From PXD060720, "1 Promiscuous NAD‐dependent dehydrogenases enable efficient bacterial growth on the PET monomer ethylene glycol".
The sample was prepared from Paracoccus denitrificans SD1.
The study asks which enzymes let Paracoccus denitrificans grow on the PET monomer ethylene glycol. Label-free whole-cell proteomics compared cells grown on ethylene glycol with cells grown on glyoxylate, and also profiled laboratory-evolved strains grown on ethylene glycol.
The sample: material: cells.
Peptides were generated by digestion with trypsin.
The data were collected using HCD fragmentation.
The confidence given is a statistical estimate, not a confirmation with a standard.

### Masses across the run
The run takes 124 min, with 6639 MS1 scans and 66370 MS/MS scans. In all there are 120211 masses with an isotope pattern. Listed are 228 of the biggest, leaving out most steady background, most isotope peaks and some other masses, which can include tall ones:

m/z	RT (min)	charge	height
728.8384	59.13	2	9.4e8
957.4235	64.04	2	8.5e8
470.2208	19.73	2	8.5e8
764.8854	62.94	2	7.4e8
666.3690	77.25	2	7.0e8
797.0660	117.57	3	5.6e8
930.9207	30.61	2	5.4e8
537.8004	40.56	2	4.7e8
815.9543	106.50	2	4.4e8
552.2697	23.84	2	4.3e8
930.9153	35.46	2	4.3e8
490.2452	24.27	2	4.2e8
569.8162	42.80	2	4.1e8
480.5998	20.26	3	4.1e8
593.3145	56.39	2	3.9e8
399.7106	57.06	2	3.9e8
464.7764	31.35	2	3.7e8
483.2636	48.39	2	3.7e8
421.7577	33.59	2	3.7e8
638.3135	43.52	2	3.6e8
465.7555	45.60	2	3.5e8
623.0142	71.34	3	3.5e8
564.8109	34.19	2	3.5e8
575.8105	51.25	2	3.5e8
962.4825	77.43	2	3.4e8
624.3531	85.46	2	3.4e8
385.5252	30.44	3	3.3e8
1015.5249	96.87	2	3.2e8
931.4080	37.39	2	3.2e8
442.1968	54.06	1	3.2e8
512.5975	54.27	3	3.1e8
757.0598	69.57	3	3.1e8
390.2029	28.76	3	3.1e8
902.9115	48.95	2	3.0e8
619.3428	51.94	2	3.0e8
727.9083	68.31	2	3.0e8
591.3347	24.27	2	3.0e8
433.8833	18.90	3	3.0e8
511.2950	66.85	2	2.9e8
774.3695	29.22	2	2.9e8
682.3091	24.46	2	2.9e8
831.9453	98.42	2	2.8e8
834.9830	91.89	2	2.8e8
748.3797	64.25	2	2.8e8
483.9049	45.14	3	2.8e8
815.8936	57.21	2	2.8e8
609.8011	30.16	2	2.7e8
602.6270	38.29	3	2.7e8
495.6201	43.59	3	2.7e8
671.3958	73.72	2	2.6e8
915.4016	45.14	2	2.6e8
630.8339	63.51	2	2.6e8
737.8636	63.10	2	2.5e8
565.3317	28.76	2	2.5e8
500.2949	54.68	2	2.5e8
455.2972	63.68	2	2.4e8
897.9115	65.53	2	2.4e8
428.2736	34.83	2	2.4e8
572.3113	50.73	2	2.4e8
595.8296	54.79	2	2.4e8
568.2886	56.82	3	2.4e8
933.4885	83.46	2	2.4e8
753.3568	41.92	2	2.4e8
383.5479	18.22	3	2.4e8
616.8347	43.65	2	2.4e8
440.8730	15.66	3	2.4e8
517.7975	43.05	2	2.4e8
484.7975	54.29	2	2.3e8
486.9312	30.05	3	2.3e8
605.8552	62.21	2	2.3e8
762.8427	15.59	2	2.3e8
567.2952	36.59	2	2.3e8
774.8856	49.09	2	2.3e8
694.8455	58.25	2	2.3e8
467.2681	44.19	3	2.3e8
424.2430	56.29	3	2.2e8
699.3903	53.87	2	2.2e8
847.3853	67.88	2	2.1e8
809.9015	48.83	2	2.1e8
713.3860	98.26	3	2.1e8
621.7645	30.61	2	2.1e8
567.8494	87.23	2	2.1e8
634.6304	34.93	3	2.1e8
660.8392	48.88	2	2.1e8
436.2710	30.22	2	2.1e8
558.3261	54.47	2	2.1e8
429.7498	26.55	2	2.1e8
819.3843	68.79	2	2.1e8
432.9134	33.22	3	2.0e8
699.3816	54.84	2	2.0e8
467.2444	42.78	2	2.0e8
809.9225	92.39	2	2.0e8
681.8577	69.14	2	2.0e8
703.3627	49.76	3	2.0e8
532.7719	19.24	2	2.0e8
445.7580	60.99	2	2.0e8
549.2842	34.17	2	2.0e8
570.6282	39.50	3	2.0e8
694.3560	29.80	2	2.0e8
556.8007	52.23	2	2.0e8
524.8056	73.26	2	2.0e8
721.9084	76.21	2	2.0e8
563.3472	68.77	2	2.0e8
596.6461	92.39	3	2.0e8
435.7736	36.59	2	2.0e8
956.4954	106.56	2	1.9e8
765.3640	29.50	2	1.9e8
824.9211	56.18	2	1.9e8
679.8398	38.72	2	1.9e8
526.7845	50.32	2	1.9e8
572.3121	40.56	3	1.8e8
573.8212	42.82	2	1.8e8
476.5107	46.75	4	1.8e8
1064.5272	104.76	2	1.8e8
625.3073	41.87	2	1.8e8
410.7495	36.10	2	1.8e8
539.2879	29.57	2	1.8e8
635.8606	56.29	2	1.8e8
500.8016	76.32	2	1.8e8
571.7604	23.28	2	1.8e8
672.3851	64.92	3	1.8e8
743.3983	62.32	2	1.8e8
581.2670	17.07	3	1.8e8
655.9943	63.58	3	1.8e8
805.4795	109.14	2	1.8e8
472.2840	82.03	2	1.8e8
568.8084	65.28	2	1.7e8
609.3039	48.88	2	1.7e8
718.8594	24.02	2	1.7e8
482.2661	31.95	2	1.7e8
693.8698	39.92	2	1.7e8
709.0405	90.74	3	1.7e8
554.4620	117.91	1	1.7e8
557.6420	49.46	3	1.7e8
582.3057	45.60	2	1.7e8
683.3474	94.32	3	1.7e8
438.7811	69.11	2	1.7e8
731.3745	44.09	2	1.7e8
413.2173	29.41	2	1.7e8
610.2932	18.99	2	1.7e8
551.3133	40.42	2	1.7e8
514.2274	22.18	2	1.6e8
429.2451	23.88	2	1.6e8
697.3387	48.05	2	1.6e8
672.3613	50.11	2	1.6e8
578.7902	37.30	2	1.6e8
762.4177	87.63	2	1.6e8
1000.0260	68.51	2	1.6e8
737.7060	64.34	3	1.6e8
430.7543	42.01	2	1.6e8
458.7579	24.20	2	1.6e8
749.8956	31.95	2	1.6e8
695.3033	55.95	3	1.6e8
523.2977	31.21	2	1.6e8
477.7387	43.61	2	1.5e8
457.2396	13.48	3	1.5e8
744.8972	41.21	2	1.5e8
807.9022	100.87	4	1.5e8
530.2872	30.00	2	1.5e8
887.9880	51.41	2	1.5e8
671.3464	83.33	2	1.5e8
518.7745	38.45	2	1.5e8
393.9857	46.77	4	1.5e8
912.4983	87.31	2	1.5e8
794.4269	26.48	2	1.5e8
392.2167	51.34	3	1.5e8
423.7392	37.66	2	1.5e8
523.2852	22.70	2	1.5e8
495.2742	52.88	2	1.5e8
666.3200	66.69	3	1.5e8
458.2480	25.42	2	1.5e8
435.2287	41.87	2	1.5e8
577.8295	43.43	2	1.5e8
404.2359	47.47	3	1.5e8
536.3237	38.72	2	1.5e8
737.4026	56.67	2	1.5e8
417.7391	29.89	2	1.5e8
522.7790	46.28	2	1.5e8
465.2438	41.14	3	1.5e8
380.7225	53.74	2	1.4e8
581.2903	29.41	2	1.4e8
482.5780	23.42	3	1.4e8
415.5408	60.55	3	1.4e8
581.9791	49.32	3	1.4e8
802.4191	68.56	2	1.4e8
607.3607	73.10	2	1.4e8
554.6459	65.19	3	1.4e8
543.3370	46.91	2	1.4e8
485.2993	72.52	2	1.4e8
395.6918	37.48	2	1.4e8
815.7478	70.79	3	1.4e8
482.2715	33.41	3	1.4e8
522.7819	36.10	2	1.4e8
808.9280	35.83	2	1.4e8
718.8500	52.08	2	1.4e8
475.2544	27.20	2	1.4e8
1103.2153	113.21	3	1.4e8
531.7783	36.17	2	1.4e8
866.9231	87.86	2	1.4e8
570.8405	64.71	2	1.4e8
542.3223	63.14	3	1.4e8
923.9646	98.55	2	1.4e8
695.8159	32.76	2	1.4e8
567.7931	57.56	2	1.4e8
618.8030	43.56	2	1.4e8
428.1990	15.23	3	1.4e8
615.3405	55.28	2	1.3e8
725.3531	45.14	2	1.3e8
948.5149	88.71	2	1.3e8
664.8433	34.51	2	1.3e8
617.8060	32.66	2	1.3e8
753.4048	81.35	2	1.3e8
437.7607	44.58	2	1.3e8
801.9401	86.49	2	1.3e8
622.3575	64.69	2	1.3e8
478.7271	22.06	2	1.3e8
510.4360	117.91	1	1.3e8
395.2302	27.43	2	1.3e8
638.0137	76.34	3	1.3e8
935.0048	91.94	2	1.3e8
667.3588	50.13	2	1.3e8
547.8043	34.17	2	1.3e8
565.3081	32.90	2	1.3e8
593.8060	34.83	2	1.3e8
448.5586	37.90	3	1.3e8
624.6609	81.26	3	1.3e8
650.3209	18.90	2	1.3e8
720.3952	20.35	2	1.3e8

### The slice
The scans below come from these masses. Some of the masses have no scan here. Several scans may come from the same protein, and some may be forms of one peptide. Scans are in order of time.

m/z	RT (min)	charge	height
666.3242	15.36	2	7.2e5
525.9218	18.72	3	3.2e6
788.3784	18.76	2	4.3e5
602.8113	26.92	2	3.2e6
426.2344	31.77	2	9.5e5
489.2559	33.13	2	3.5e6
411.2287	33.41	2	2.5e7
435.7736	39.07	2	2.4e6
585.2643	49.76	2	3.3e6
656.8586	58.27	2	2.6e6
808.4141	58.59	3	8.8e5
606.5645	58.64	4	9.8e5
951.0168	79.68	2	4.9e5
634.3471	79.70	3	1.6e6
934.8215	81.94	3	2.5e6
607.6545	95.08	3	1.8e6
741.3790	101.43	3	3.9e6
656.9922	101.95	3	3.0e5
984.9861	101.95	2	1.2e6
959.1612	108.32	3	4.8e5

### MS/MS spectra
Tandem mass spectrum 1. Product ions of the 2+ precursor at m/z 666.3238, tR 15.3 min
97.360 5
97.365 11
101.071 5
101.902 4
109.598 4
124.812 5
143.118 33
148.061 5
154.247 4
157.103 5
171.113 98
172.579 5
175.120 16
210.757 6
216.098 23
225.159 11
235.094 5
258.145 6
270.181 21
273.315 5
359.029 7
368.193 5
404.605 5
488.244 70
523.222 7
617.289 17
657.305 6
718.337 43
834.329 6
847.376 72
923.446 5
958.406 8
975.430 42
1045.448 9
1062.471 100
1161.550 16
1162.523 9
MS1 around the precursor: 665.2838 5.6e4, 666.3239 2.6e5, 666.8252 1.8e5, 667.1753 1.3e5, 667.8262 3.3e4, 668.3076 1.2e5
Rank 1: VAVSQETEPTDR (confidence 0.99)
Protein: RNA polymerase, sigma 32 subunit, RpoH (Pden_2086, A1B3T4)
Peak labels: 101.071 [Q immonium]; 143.118 [a2]; 171.113 [b2]; 175.120 [y1]; 216.098 [internal SQ]; 258.145 [internal AVS]; 270.181 [b3]; 488.244 [y4]; 523.222 [y9-NH3²⁺]; 617.289 [y5]; 718.337 [y6]; 847.376 [y7]; 923.446 [b9-H2O]; 958.406 [y8-NH3]; 975.430 [y8]; 1045.448 [y9-NH3]; 1062.471 [y9]; 1161.550 [y10]

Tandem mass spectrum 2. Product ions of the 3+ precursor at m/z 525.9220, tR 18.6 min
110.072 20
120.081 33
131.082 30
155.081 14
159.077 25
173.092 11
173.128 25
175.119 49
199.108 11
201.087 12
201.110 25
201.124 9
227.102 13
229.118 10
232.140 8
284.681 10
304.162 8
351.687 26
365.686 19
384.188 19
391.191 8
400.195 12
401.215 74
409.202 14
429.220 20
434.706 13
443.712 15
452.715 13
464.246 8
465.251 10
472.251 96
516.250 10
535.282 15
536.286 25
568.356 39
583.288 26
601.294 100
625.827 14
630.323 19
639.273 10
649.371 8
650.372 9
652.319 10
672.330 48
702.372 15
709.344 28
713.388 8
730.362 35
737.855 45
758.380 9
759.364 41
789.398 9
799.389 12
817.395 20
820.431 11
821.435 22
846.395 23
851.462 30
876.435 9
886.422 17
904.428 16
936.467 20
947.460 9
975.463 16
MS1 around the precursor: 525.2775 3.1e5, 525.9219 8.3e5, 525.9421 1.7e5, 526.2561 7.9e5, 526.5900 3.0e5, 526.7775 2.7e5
Rank 1: TGNRPGFSSAEAPER (confidence 0.99)
Protein: D-aminoacyl-tRNA deacylase (dtd, A1B2U5)
Peak labels: 120.081 [F immonium]; 131.082 [a2]; 155.081 [internal PG]; 159.077 [b2]; 173.092 [internal AE-CO]; 175.119 [y1]; 199.108 [internal PE-CO]; 201.087 [internal AE]; 201.110 [y3²⁺]; 227.102 [internal PE]; 304.162 [y2]; 365.686 [b7²⁺]; 384.188 [y3-NH3]; 400.195 [b8-H2O²⁺]; 401.215 [y3]; 409.202 [b8²⁺]; 429.220 [b4]; 443.712 [b9-H2O²⁺]; 452.715 [b9²⁺]; 472.251 [y4]; 601.294 [y5]; 652.319 [y12²⁺]; 672.330 [y6]; 702.372 [a7]; 709.344 [y13²⁺]; 730.362 [b7]; 737.855 [y14²⁺]; 759.364 [y7]; 789.398 [a8]; 799.389 [b8-H2O]; 817.395 [b8]; 846.395 [y8]; 876.435 [a9]; 886.422 [b9-H2O]; 904.428 [b9]; 975.463 [b10]

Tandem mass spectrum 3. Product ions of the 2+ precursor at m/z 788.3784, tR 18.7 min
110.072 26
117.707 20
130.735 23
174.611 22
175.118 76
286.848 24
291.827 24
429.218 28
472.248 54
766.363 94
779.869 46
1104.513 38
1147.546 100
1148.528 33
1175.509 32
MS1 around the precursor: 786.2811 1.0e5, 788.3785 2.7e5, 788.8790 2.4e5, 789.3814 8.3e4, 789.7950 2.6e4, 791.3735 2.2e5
Same neutral mass as scan 2, at another charge and at about the same time. Shared peaks include scan 2's b4, y1 and y4.
Rank 1: TGNRPGFSSAEAPER (confidence 0.60)
Protein: D-aminoacyl-tRNA deacylase (dtd, A1B2U5), if the peptide is right
Peak labels: 175.118 [y1]; 429.218 [b4]; 472.248 [y4]; 779.869 [p-NH3²⁺]; 1104.513 [b11]; 1147.546 [y11]

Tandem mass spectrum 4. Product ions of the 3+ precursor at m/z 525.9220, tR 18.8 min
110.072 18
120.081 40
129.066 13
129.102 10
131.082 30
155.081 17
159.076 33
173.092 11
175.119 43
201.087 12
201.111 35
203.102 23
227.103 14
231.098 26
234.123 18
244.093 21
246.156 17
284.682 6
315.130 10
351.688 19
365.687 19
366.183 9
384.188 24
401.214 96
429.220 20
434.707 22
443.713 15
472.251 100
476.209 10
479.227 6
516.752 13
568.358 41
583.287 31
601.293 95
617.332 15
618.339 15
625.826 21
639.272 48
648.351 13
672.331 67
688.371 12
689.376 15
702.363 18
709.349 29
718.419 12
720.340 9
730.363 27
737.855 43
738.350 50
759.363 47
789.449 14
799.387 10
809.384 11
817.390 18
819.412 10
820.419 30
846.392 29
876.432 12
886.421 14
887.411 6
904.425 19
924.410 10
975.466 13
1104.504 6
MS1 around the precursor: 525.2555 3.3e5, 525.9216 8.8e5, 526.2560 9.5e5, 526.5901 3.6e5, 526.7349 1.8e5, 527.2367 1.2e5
Same precursor as scan 2 and at about the same time. Shared peaks include scan 2's y3²⁺, y4, y5, y6, y7, y8, y13²⁺ and y14²⁺.
Rank 1: TGNRPGFSSAEAPER (confidence 0.99)
Protein: D-aminoacyl-tRNA deacylase (dtd, A1B2U5)
Peak labels: 120.081 [F immonium]; 131.082 [a2]; 155.081 [internal PG]; 159.076 [b2]; 173.092 [internal AE-CO]; 175.119 [y1]; 201.087 [internal AE]; 201.111 [y3²⁺]; 227.103 [internal PE]; 365.687 [b7²⁺]; 384.188 [y3-NH3]; 401.214 [y3]; 429.220 [b4]; 443.713 [b9-H2O²⁺]; 472.251 [y4]; 479.227 [b10-H2O²⁺]; 601.293 [y5]; 672.331 [y6]; 702.363 [a7]; 709.349 [y13²⁺]; 730.363 [b7]; 737.855 [y14²⁺]; 738.350 [y14²⁺+i]; 759.363 [y7]; 799.387 [b8-H2O]; 817.390 [b8]; 846.392 [y8]; 876.432 [a9]; 886.421 [b9-H2O]; 904.425 [b9]; 975.466 [b10]; 1104.504 [b11]

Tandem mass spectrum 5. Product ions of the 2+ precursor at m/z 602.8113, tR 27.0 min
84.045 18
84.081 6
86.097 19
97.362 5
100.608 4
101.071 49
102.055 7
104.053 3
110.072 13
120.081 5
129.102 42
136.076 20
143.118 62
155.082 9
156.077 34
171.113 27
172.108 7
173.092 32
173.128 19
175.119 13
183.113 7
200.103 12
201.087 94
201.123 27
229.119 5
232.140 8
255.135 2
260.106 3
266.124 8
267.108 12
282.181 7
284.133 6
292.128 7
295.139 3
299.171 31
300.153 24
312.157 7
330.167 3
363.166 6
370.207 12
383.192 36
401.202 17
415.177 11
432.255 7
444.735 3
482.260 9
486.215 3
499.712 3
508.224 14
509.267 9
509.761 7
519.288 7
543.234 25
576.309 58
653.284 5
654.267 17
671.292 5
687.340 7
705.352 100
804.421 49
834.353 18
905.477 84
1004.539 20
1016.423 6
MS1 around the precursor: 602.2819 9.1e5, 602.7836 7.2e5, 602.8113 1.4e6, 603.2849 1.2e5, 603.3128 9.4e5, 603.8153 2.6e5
Rank 1: AEVTVEGSSIGR (confidence 0.99)
Protein: D-aminoacyl-tRNA deacylase (dtd, A1B2U5)
Peak labels: 84.045 [E-H2O immonium]; 86.097 [L/I immonium]; 102.055 [E immonium]; 143.118 [internal IG-CO]; 171.113 [internal IG]; 173.092 [a2]; 173.128 [internal VT-CO]; 175.119 [y1]; 183.113 [internal VT-H2O]; 201.087 [b2]; 201.123 [internal VT]; 229.119 [internal EV]; 232.140 [y2]; 300.153 [b3]; 312.157 [internal EVT-H2O]; 330.167 [internal EVT]; 383.192 [b4-H2O]; 401.202 [b4]; 432.255 [y4]; 482.260 [b5-H2O]; 519.288 [y5]; 576.309 [y6]; 687.340 [y7-H2O]; 705.352 [y7]; 804.421 [y8]; 905.477 [y9]; 1004.539 [y10]

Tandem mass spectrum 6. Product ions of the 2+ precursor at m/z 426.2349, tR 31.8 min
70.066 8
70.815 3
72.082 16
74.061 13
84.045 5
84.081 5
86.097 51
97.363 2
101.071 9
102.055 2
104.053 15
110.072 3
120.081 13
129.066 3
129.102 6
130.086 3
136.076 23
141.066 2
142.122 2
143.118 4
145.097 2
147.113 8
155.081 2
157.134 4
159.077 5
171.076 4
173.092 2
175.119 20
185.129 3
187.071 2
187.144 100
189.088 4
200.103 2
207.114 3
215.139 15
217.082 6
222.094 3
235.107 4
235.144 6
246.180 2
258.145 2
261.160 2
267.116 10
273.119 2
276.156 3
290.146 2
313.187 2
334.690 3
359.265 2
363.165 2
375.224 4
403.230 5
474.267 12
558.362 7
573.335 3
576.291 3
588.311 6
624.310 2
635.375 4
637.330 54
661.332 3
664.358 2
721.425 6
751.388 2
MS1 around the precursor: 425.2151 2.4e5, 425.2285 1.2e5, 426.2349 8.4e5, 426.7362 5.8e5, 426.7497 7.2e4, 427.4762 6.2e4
Rank 1: TLYALDR (confidence 0.65); else TIYALDR (confidence 0.35)
I/L variants: identical fragment masses.
Protein: Peptide chain release factor 1 (prfA, A1B0G1)
Peak labels (first sequence): 74.061 [a1]; 86.097 [L/I immonium]; 136.076 [Y immonium]; 157.134 [internal AL-CO]; 175.119 [y1]; 185.129 [internal AL]; 187.144 [a2]; 207.114 [internal YA-CO]; 215.139 [b2]; 235.107 [internal YA]; 273.119 [y2-NH3]; 290.146 [y2]; 403.230 [y3]; 474.267 [y4]; 637.330 [y5]

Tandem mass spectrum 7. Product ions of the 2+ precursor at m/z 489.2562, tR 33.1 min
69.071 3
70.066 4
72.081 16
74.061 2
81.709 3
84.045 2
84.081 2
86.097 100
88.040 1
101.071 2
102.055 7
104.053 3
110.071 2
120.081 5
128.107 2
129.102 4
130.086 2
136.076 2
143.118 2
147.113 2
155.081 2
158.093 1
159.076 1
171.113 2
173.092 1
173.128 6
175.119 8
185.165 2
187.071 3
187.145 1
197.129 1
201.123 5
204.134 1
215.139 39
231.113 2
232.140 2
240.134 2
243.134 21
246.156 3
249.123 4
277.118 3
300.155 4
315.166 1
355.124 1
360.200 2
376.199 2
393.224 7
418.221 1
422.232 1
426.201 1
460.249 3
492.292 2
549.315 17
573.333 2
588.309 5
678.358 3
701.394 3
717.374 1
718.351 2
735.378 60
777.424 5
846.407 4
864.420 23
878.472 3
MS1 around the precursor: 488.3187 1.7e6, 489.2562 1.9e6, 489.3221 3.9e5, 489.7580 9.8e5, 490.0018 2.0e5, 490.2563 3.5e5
Rank 1: IEGEGVFAR (confidence 0.99)
Protein: Peptide chain release factor 1 (prfA, A1B0G1)
Peak labels: 72.081 [V immonium]; 84.045 [E-H2O immonium]; 86.097 [L/I immonium]; 102.055 [E immonium]; 120.081 [F immonium]; 158.093 [y1-NH3]; 159.076 [internal EG-CO]; 175.119 [y1]; 187.071 [internal EG]; 215.139 [a2]; 243.134 [b2]; 246.156 [y2]; 300.155 [b3]; 376.199 [y3-NH3]; 393.224 [y3]; 492.292 [y4]; 549.315 [y5]; 678.358 [y6]; 717.374 [y7-H2O]; 718.351 [y7-NH3]; 735.378 [y7]; 846.407 [y8-H2O]; 864.420 [y8]

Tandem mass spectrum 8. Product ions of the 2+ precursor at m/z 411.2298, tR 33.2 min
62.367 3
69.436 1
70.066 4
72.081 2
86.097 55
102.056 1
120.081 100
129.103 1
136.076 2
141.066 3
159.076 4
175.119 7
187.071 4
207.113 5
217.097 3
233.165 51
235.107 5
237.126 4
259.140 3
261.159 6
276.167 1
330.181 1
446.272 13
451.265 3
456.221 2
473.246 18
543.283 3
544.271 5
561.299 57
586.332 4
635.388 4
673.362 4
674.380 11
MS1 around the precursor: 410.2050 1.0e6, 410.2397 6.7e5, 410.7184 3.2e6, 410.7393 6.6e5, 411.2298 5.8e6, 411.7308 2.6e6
Rank 1: GEALYLR (confidence 0.80)
Protein: D-aminoacyl-tRNA deacylase (dtd, A1B2U5), if the peptide is right
Peak labels: 86.097 [L/I immonium]; 102.056 [E immonium]; 136.076 [Y immonium]; 159.076 [a2]; 175.119 [y1]; 187.071 [b2]; 451.265 [y3]; 635.388 [y5]

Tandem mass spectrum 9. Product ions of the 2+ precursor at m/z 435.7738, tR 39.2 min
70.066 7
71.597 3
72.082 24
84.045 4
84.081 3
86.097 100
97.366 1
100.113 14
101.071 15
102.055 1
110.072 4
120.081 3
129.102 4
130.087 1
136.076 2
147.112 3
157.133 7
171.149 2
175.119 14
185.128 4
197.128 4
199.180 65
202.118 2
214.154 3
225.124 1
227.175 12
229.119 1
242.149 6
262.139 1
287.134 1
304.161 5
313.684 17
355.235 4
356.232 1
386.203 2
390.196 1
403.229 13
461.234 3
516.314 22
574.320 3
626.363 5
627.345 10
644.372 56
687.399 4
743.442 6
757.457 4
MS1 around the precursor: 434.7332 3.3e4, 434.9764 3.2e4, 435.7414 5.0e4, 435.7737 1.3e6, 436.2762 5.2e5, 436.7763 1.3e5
Rank 1: LIQIVER (confidence 0.99)
Protein: Peptide chain release factor 1 (prfA, A1B0G1)
Peak labels: 72.082 [V immonium]; 84.045 [E-H2O immonium]; 86.097 [L/I immonium]; 101.071 [Q immonium]; 102.055 [E immonium]; 175.119 [y1]; 199.180 [a2]; 214.154 [internal IQ-CO]; 227.175 [b2]; 229.119 [internal VE]; 242.149 [internal IQ]; 287.134 [y2-NH3]; 304.161 [y2]; 313.684 [y5-H2O²⁺]; 355.235 [b3]; 386.203 [y3-NH3]; 403.229 [y3]; 516.314 [y4]; 626.363 [y5-H2O]; 627.345 [y5-NH3]; 644.372 [y5]; 757.457 [y6]

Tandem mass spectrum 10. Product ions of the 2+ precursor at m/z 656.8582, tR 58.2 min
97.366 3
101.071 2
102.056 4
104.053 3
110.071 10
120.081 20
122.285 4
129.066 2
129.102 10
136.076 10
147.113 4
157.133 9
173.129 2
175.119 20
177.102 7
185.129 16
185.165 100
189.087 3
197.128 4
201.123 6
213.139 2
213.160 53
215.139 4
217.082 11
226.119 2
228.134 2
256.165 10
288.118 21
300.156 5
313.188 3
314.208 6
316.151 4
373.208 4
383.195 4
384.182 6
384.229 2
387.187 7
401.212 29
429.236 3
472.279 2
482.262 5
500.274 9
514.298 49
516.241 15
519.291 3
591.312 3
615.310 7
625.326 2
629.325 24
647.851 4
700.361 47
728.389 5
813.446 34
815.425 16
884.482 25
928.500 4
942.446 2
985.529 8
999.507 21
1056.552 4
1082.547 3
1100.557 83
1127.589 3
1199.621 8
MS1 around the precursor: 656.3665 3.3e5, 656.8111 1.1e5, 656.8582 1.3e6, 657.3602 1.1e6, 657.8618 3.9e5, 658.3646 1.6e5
Rank 1: IVTDALADLPER (confidence 0.99)
Protein: RNA polymerase, sigma 32 subunit, RpoH (Pden_2086, A1B3T4)
Peak labels: 102.056 [E immonium]; 157.133 [internal AL-CO]; 173.129 [internal VT-CO]; 175.119 [y1]; 185.129 [internal AL]; 185.165 [a2]; 189.087 [internal TD-CO]; 201.123 [internal VT]; 213.160 [b2]; 217.082 [internal TD]; 256.165 [internal ALA]; 288.118 [internal TDA]; 300.156 [internal DAL]; 314.208 [b3]; 316.151 [internal VTD]; 387.187 [internal VTDA]; 401.212 [y3]; 429.236 [b4]; 472.279 [a5]; 482.262 [b5-H2O]; 500.274 [b5]; 514.298 [y4]; 591.312 [y11-H2O²⁺]; 629.325 [y5]; 647.851 [p-H2O²⁺]; 700.361 [y6]; 813.446 [y7]; 884.482 [y8]; 999.507 [y9]; 1082.547 [y10-H2O]; 1100.557 [y10]; 1199.621 [y11]

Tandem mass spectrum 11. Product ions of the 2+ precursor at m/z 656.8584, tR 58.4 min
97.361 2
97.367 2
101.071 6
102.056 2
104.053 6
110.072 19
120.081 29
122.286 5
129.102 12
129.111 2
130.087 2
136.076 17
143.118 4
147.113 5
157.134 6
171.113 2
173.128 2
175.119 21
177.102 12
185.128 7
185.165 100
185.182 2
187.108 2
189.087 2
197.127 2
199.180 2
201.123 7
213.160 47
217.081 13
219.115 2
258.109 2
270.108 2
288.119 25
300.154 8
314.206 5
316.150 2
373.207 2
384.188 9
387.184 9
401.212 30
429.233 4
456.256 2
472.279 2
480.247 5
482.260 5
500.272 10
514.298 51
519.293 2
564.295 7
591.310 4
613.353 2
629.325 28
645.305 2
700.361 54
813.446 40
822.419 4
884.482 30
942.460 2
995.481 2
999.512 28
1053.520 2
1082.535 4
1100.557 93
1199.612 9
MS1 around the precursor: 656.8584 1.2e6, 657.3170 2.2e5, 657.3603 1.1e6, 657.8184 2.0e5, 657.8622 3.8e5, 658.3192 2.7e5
The same precursor as scan 10 and at about the same time. Recurring here: that scan's y3, y4, y5, y6, y7, y8, y9 and y10.
Rank 1: IVTDALADLPER (confidence 0.99)
Protein: RNA polymerase, sigma 32 subunit, RpoH (Pden_2086, A1B3T4)
Peak labels: 102.056 [E immonium]; 157.134 [internal AL-CO]; 173.128 [internal VT-CO]; 175.119 [y1]; 185.128 [internal AL]; 185.165 [a2]; 189.087 [internal TD-CO]; 201.123 [internal VT]; 213.160 [b2]; 217.081 [internal TD]; 270.108 [internal TDA-H2O]; 288.119 [internal TDA]; 300.154 [internal DAL]; 314.206 [b3]; 316.150 [internal VTD]; 384.188 [y3-NH3]; 387.184 [internal VTDA]; 401.212 [y3]; 429.233 [b4]; 472.279 [a5]; 482.260 [b5-H2O]; 500.272 [b5]; 514.298 [y4]; 591.310 [y11-H2O²⁺]; 613.353 [b6]; 629.325 [y5]; 700.361 [y6]; 813.446 [y7]; 884.482 [y8]; 999.512 [y9]; 1100.557 [y10]

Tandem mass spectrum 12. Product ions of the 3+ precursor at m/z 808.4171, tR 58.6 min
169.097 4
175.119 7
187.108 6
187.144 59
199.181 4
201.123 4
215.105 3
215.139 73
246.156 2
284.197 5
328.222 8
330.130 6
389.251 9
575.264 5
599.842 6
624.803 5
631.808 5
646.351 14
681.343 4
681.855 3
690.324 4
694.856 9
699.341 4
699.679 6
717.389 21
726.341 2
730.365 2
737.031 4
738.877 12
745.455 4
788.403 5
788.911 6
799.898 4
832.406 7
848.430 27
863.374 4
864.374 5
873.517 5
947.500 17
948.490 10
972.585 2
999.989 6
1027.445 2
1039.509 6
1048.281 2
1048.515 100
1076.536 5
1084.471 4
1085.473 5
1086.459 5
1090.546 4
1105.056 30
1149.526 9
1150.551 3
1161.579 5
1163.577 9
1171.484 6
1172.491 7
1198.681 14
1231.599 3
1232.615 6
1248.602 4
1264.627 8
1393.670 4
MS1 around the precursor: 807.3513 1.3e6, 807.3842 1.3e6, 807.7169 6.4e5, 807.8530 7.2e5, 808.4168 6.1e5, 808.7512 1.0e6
Rank 1: TIIPSRPGHAETSEVMAAADTLR (confidence 0.99)
Protein: RNA polymerase, sigma 32 subunit, RpoH (Pden_2086, A1B3T4)
Peak labels: 175.119 [y1]; 187.144 [a2]; 215.139 [b2]; 328.222 [b3]; 389.251 [y3]; 646.351 [y6]; 699.341 [y20³⁺]; 699.679 [y20³⁺+i]; 717.389 [y7]; 730.365 [b14-NH3²⁺]; 738.877 [b14²⁺]; 788.403 [b15²⁺]; 788.911 [b15²⁺+i]; 848.430 [y8]; 947.500 [y9]; 999.989 [y19²⁺]; 1039.509 [y20-H2O²⁺]; 1048.515 [y20²⁺]; 1076.536 [y10]; 1105.056 [y21²⁺]; 1163.577 [y11]; 1264.627 [y12]; 1393.670 [y13]

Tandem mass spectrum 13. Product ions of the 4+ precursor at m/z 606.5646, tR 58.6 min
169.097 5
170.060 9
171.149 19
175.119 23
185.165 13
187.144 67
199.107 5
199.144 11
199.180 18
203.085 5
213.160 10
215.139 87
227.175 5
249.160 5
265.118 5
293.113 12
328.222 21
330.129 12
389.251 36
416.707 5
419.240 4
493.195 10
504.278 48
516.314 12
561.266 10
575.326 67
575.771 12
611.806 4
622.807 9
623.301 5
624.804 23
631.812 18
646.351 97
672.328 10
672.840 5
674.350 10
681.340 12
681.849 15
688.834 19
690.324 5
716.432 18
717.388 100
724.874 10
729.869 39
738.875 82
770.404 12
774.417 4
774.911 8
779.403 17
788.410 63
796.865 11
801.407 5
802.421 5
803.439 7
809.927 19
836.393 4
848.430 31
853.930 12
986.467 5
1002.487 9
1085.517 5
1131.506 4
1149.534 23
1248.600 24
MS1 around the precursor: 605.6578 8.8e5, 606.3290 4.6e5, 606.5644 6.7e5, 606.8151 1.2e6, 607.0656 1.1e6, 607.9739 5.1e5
Same neutral mass as scan 12, in a different charge state and at about the same time. Recurring here: that scan's b3, b14²⁺, b15²⁺, y1, y3, y6, y7 and y8.
Rank 1: TIIPSRPGHAETSEVMAAADTLR (confidence 0.99)
Protein: RNA polymerase, sigma 32 subunit, RpoH (Pden_2086, A1B3T4)
Peak labels: 175.119 [y1]; 187.144 [a2]; 199.180 [internal II-CO]; 203.085 [internal MA]; 215.139 [b2]; 227.175 [internal II]; 328.222 [b3]; 389.251 [y3]; 504.278 [y4]; 646.351 [y6]; 674.350 [b13²⁺]; 717.388 [y7]; 729.869 [b14-H2O²⁺]; 738.875 [b14²⁺]; 779.403 [b15-H2O²⁺]; 788.410 [b15²⁺]; 848.430 [y8]; 853.930 [b16²⁺]

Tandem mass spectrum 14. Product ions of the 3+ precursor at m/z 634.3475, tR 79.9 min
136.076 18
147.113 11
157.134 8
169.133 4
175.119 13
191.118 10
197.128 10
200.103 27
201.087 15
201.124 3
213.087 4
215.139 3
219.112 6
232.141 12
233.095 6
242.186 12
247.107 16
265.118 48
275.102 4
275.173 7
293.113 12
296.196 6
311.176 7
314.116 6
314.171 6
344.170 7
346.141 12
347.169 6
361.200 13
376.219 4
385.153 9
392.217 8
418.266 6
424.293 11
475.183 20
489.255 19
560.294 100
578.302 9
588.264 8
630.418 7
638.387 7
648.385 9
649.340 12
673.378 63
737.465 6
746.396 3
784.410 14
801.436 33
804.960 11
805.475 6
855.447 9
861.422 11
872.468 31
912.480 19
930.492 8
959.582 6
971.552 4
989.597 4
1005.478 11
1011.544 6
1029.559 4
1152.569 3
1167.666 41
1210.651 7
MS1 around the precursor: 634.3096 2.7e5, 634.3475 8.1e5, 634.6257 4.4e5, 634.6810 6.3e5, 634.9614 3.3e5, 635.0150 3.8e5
Rank 1: EYAELKPVVAQIAQWR (confidence 0.99)
Protein: Peptide chain release factor 1 (prfA, A1B0G1)
Peak labels: 136.076 [Y immonium]; 169.133 [internal PV-CO]; 175.119 [y1]; 197.128 [internal PV]; 200.103 [internal AQ]; 201.087 [internal AE]; 242.186 [internal LK]; 265.118 [a2]; 275.102 [b2-H2O]; 293.113 [b2]; 296.196 [internal PVV]; 314.171 [internal AEL]; 344.170 [y2-NH3]; 346.141 [b3-H2O]; 361.200 [y2]; 424.293 [internal KPVV]; 475.183 [b4-H2O]; 489.255 [y3]; 560.294 [y4]; 588.264 [b5-H2O]; 648.385 [y11²⁺]; 673.378 [y5]; 784.410 [y6-NH3]; 801.436 [y6]; 804.960 [y14²⁺]; 855.447 [y7-NH3]; 872.468 [y7]; 912.480 [b8-H2O]; 930.492 [b8]; 971.552 [y8]; 1011.544 [b9-H2O]; 1029.559 [b9]; 1167.666 [y10]; 1210.651 [b11-H2O]

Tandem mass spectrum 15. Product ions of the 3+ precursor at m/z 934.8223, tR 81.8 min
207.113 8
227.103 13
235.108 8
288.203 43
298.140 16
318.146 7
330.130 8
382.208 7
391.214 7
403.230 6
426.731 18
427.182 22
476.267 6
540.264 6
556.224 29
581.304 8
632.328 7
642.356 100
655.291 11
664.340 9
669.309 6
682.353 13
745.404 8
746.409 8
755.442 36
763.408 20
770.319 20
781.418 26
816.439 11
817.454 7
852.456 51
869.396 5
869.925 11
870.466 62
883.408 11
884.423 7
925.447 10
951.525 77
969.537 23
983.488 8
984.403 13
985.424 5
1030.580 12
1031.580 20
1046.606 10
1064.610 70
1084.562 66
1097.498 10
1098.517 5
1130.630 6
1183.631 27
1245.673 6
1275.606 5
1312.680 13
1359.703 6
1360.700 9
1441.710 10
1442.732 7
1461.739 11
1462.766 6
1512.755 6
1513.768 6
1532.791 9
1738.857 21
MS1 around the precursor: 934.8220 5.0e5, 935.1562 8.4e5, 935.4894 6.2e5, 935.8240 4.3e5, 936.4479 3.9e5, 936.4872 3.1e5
Rank 1: IHTSAATVAVLPEAEEVDVDIPAADIR (confidence 0.99)
Protein: Peptide chain release factor 1 (prfA, A1B0G1)
Peak labels: 227.103 [internal PE]; 288.203 [y2]; 298.140 [internal PEA]; 330.130 [internal EAE]; 382.208 [b8-H2O²⁺]; 391.214 [b8²⁺]; 403.230 [y3]; 426.731 [b9²⁺]; 427.182 [internal PEAE]; 476.267 [b10²⁺]; 556.224 [internal PEAEE]; 581.304 [b6]; 642.356 [y6]; 655.291 [internal PEAEEV]; 664.340 [b7-H2O]; 682.353 [b7]; 755.442 [y7]; 763.408 [b8-H2O]; 781.418 [b8]; 852.456 [b9]; 869.925 [y16²⁺]; 870.466 [y8]; 951.525 [b10]; 969.537 [y9]; 1046.606 [b11-H2O]; 1064.610 [b11]; 1084.562 [y10]; 1183.631 [y11]; 1312.680 [y12]; 1441.710 [y13]; 1512.755 [y14]; 1513.768 [y14+i]; 1738.857 [y16]

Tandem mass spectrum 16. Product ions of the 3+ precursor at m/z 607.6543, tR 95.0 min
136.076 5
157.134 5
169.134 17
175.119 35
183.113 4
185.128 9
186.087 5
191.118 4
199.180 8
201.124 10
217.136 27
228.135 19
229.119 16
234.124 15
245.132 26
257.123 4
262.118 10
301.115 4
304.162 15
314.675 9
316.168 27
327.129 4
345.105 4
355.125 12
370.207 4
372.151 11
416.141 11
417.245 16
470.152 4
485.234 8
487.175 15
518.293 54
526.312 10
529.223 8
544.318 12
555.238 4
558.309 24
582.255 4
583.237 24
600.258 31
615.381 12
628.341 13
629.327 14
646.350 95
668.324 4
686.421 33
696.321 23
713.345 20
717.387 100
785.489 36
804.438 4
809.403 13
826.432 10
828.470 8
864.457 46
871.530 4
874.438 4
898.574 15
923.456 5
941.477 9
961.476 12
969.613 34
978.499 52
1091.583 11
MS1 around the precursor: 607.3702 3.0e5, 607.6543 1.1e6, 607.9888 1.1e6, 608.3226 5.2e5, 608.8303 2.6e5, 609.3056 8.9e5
Rank 1: unidentified

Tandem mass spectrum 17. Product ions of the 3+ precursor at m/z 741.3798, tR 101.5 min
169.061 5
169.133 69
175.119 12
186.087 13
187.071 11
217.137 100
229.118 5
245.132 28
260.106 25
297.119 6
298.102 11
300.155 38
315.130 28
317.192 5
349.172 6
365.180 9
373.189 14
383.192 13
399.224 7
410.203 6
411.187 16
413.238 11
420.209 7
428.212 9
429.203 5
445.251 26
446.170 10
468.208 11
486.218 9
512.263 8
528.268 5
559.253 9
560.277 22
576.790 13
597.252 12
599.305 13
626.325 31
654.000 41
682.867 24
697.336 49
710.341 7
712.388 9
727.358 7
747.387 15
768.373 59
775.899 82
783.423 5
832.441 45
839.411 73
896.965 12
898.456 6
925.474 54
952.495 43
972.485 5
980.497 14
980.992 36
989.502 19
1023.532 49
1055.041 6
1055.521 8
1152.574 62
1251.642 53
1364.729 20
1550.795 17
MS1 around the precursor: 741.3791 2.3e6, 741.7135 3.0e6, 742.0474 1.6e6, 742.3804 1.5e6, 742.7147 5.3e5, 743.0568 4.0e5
Rank 1: IMQGEIGEIVEALAAHDQAAR (confidence 0.99)
Protein: Peptide chain release factor 1 (prfA, A1B0G1)
Peak labels: 169.061 [internal GE-H2O]; 175.119 [y1]; 186.087 [internal QG]; 187.071 [internal GE]; 217.137 [a2]; 229.118 [internal VE]; 245.132 [b2]; 260.106 [internal MQ]; 297.119 [internal QGE-H2O]; 300.155 [internal GEI]; 315.130 [internal QGE]; 317.192 [y3]; 349.172 [y6²⁺]; 373.189 [b3]; 399.224 [internal GEIV]; 413.238 [internal IGEI]; 420.209 [y8²⁺]; 428.212 [internal QGEI]; 445.251 [y4]; 446.170 [internal MQGE]; 559.253 [b5]; 560.277 [y5]; 576.790 [y11²⁺]; 626.325 [y12²⁺]; 682.867 [y13²⁺]; 697.336 [y6]; 747.387 [y14²⁺]; 768.373 [y7]; 775.899 [y15²⁺]; 832.441 [y16²⁺]; 839.411 [y8]; 896.965 [y17²⁺]; 925.474 [y18²⁺]; 952.495 [y9]; 980.992 [y19-NH3²⁺]; 989.502 [y19²⁺]; 1023.532 [y10]; 1152.574 [y11]; 1251.642 [y12]; 1364.729 [y13]; 1550.795 [y15]

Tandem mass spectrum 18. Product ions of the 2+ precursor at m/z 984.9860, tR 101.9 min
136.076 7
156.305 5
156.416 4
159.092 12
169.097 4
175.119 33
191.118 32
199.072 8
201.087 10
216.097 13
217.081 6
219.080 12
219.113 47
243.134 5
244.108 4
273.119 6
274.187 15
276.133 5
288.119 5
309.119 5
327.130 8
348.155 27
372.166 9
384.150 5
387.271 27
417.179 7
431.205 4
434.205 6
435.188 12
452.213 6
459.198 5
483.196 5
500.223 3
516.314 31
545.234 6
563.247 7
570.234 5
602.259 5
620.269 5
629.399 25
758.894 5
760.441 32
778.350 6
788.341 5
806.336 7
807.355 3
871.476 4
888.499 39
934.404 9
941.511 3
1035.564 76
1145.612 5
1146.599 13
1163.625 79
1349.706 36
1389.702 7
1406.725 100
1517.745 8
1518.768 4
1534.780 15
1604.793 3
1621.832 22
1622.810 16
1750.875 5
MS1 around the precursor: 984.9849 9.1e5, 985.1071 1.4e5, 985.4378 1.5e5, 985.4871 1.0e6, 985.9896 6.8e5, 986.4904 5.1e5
Rank 1: FAESQGWQFQMLELVR (confidence 0.99)
Protein: Peptide chain release factor 1 (prfA, A1B0G1)
Peak labels: 159.092 [W immonium]; 175.119 [y1]; 191.118 [a2]; 199.072 [internal ES-H2O]; 201.087 [internal AE]; 216.097 [internal SQ]; 217.081 [internal ES]; 219.113 [b2]; 243.134 [internal LE]; 244.108 [internal GW]; 273.119 [internal SQG]; 274.187 [y2]; 276.133 [internal QF]; 288.119 [internal AES]; 348.155 [b3]; 372.166 [internal QGW]; 387.271 [y3]; 417.179 [b4-H2O]; 435.188 [b4]; 459.198 [internal SQGW]; 500.223 [internal QGWQ]; 516.314 [y4]; 545.234 [b5-H2O]; 563.247 [b5]; 602.259 [b6-H2O]; 620.269 [b6]; 629.399 [y5]; 758.894 [y12-H2O²⁺]; 760.441 [y6]; 778.350 [a7]; 788.341 [b7-H2O]; 806.336 [b7]; 871.476 [y7-NH3]; 888.499 [y7]; 934.404 [b8]; 1035.564 [y8]; 1145.612 [y9-H2O]; 1146.599 [y9-NH3]; 1163.625 [y9]; 1349.706 [y10]; 1389.702 [y11-NH3]; 1406.725 [y11]; 1517.745 [y12-NH3]; 1534.780 [y12]; 1604.793 [y13-NH3]; 1621.832 [y13]; 1750.875 [y14]

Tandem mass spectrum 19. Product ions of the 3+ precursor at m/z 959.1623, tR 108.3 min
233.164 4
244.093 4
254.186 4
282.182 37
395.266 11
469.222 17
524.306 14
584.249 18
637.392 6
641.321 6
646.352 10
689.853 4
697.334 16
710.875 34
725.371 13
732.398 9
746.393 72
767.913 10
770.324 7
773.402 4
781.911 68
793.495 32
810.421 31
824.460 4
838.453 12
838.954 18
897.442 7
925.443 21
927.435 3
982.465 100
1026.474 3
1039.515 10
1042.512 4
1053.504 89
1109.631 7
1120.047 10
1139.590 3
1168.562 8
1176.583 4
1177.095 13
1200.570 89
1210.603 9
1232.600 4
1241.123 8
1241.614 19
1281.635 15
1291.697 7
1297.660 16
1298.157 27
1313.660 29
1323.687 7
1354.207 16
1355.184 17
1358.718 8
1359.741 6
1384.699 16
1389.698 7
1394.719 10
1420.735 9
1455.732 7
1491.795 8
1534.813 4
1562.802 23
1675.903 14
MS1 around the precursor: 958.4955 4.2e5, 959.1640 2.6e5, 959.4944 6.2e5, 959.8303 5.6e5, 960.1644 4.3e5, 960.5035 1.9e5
Rank 1: PAILEIRPGTGGEEAALFAGDLLDMYR (confidence 0.99)
Protein: Peptide chain release factor 1 (prfA, A1B0G1)
Peak labels: 244.093 [internal GGE]; 254.186 [a3]; 282.182 [b3]; 395.266 [b4]; 469.222 [y3]; 524.306 [b5]; 584.249 [y4]; 637.392 [b6]; 646.352 [b13²⁺]; 697.334 [y5]; 710.875 [b14²⁺]; 746.393 [b15²⁺]; 773.402 [b16-NH3²⁺]; 781.911 [b16²⁺]; 793.495 [b7]; 810.421 [y6]; 838.453 [b17²⁺]; 838.954 [b17²⁺+i]; 925.443 [y7]; 982.465 [y8]; 1053.504 [y9]; 1120.047 [y21²⁺]; 1176.583 [y22²⁺]; 1200.570 [y10]; 1232.600 [y23-NH3²⁺]; 1241.123 [y23²⁺]; 1241.614 [y23²⁺+i]; 1291.697 [b13]; 1297.660 [y24²⁺]; 1298.157 [y24²⁺+i]; 1313.660 [y11]; 1354.207 [y25²⁺]; 1384.699 [y12]; 1389.698 [y26²⁺]; 1420.735 [b14]; 1455.732 [y13]; 1491.795 [b15]; 1534.813 [a16]; 1562.802 [b16]; 1675.903 [b17]

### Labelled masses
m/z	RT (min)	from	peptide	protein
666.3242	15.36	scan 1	VAVSQETEPTDR	RNA polymerase, sigma 32 subunit, RpoH (A1B3T4)
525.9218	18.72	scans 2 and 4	TGNRPGFSSAEAPER	dtd
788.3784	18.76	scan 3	TGNRPGFSSAEAPER (uncertain)	dtd, if the peptide is right
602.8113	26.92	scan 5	AEVTVEGSSIGR	dtd
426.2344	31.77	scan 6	TLYALDR (I or L uncertain)	prfA
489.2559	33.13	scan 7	IEGEGVFAR	prfA
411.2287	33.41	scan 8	GEALYLR (uncertain)	dtd, if the peptide is right
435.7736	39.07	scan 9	LIQIVER	prfA
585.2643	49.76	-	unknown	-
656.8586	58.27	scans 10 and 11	IVTDALADLPER	RNA polymerase, sigma 32 subunit, RpoH (A1B3T4)
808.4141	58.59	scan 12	TIIPSRPGHAETSEVMAAADTLR	RNA polymerase, sigma 32 subunit, RpoH (A1B3T4)
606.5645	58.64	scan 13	TIIPSRPGHAETSEVMAAADTLR	RNA polymerase, sigma 32 subunit, RpoH (A1B3T4)
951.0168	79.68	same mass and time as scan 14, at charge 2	EYAELKPVVAQIAQWR	prfA
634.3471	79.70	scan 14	EYAELKPVVAQIAQWR	prfA
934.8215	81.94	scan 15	IHTSAATVAVLPEAEEVDVDIPAADIR	prfA
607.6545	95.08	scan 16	unknown	-
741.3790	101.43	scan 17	IMQGEIGEIVEALAAHDQAAR	prfA
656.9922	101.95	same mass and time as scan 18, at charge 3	FAESQGWQFQMLELVR	prfA
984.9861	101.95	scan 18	FAESQGWQFQMLELVR	prfA
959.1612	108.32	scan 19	PAILEIRPGTGGEEAALFAGDLLDMYR	prfA

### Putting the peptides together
- Scans 1, 10, 11, 12 and 13: 3 peptides of RNA polymerase, sigma 32 subunit, RpoH (Pden_2086, A1B3T4). These scans cover residues 149-160, 416-438 and 658-669 of its 728 residues.
- Scans 2, 4 and 5: 2 peptides of D-aminoacyl-tRNA deacylase (dtd, A1B2U5). These scans cover residues 11-22 and 87-101 of its 149 residues. Scans 3 and 8 may belong here too.
- Scans 6, 7, 9, 14, 15, 17, 18 and 19: 8 peptides of Peptide chain release factor 1 (prfA, A1B0G1). These scans cover residues 7-13, 36-51, 105-131, 133-148, 161-169, 191-217 and 318-345 of its 351 residues.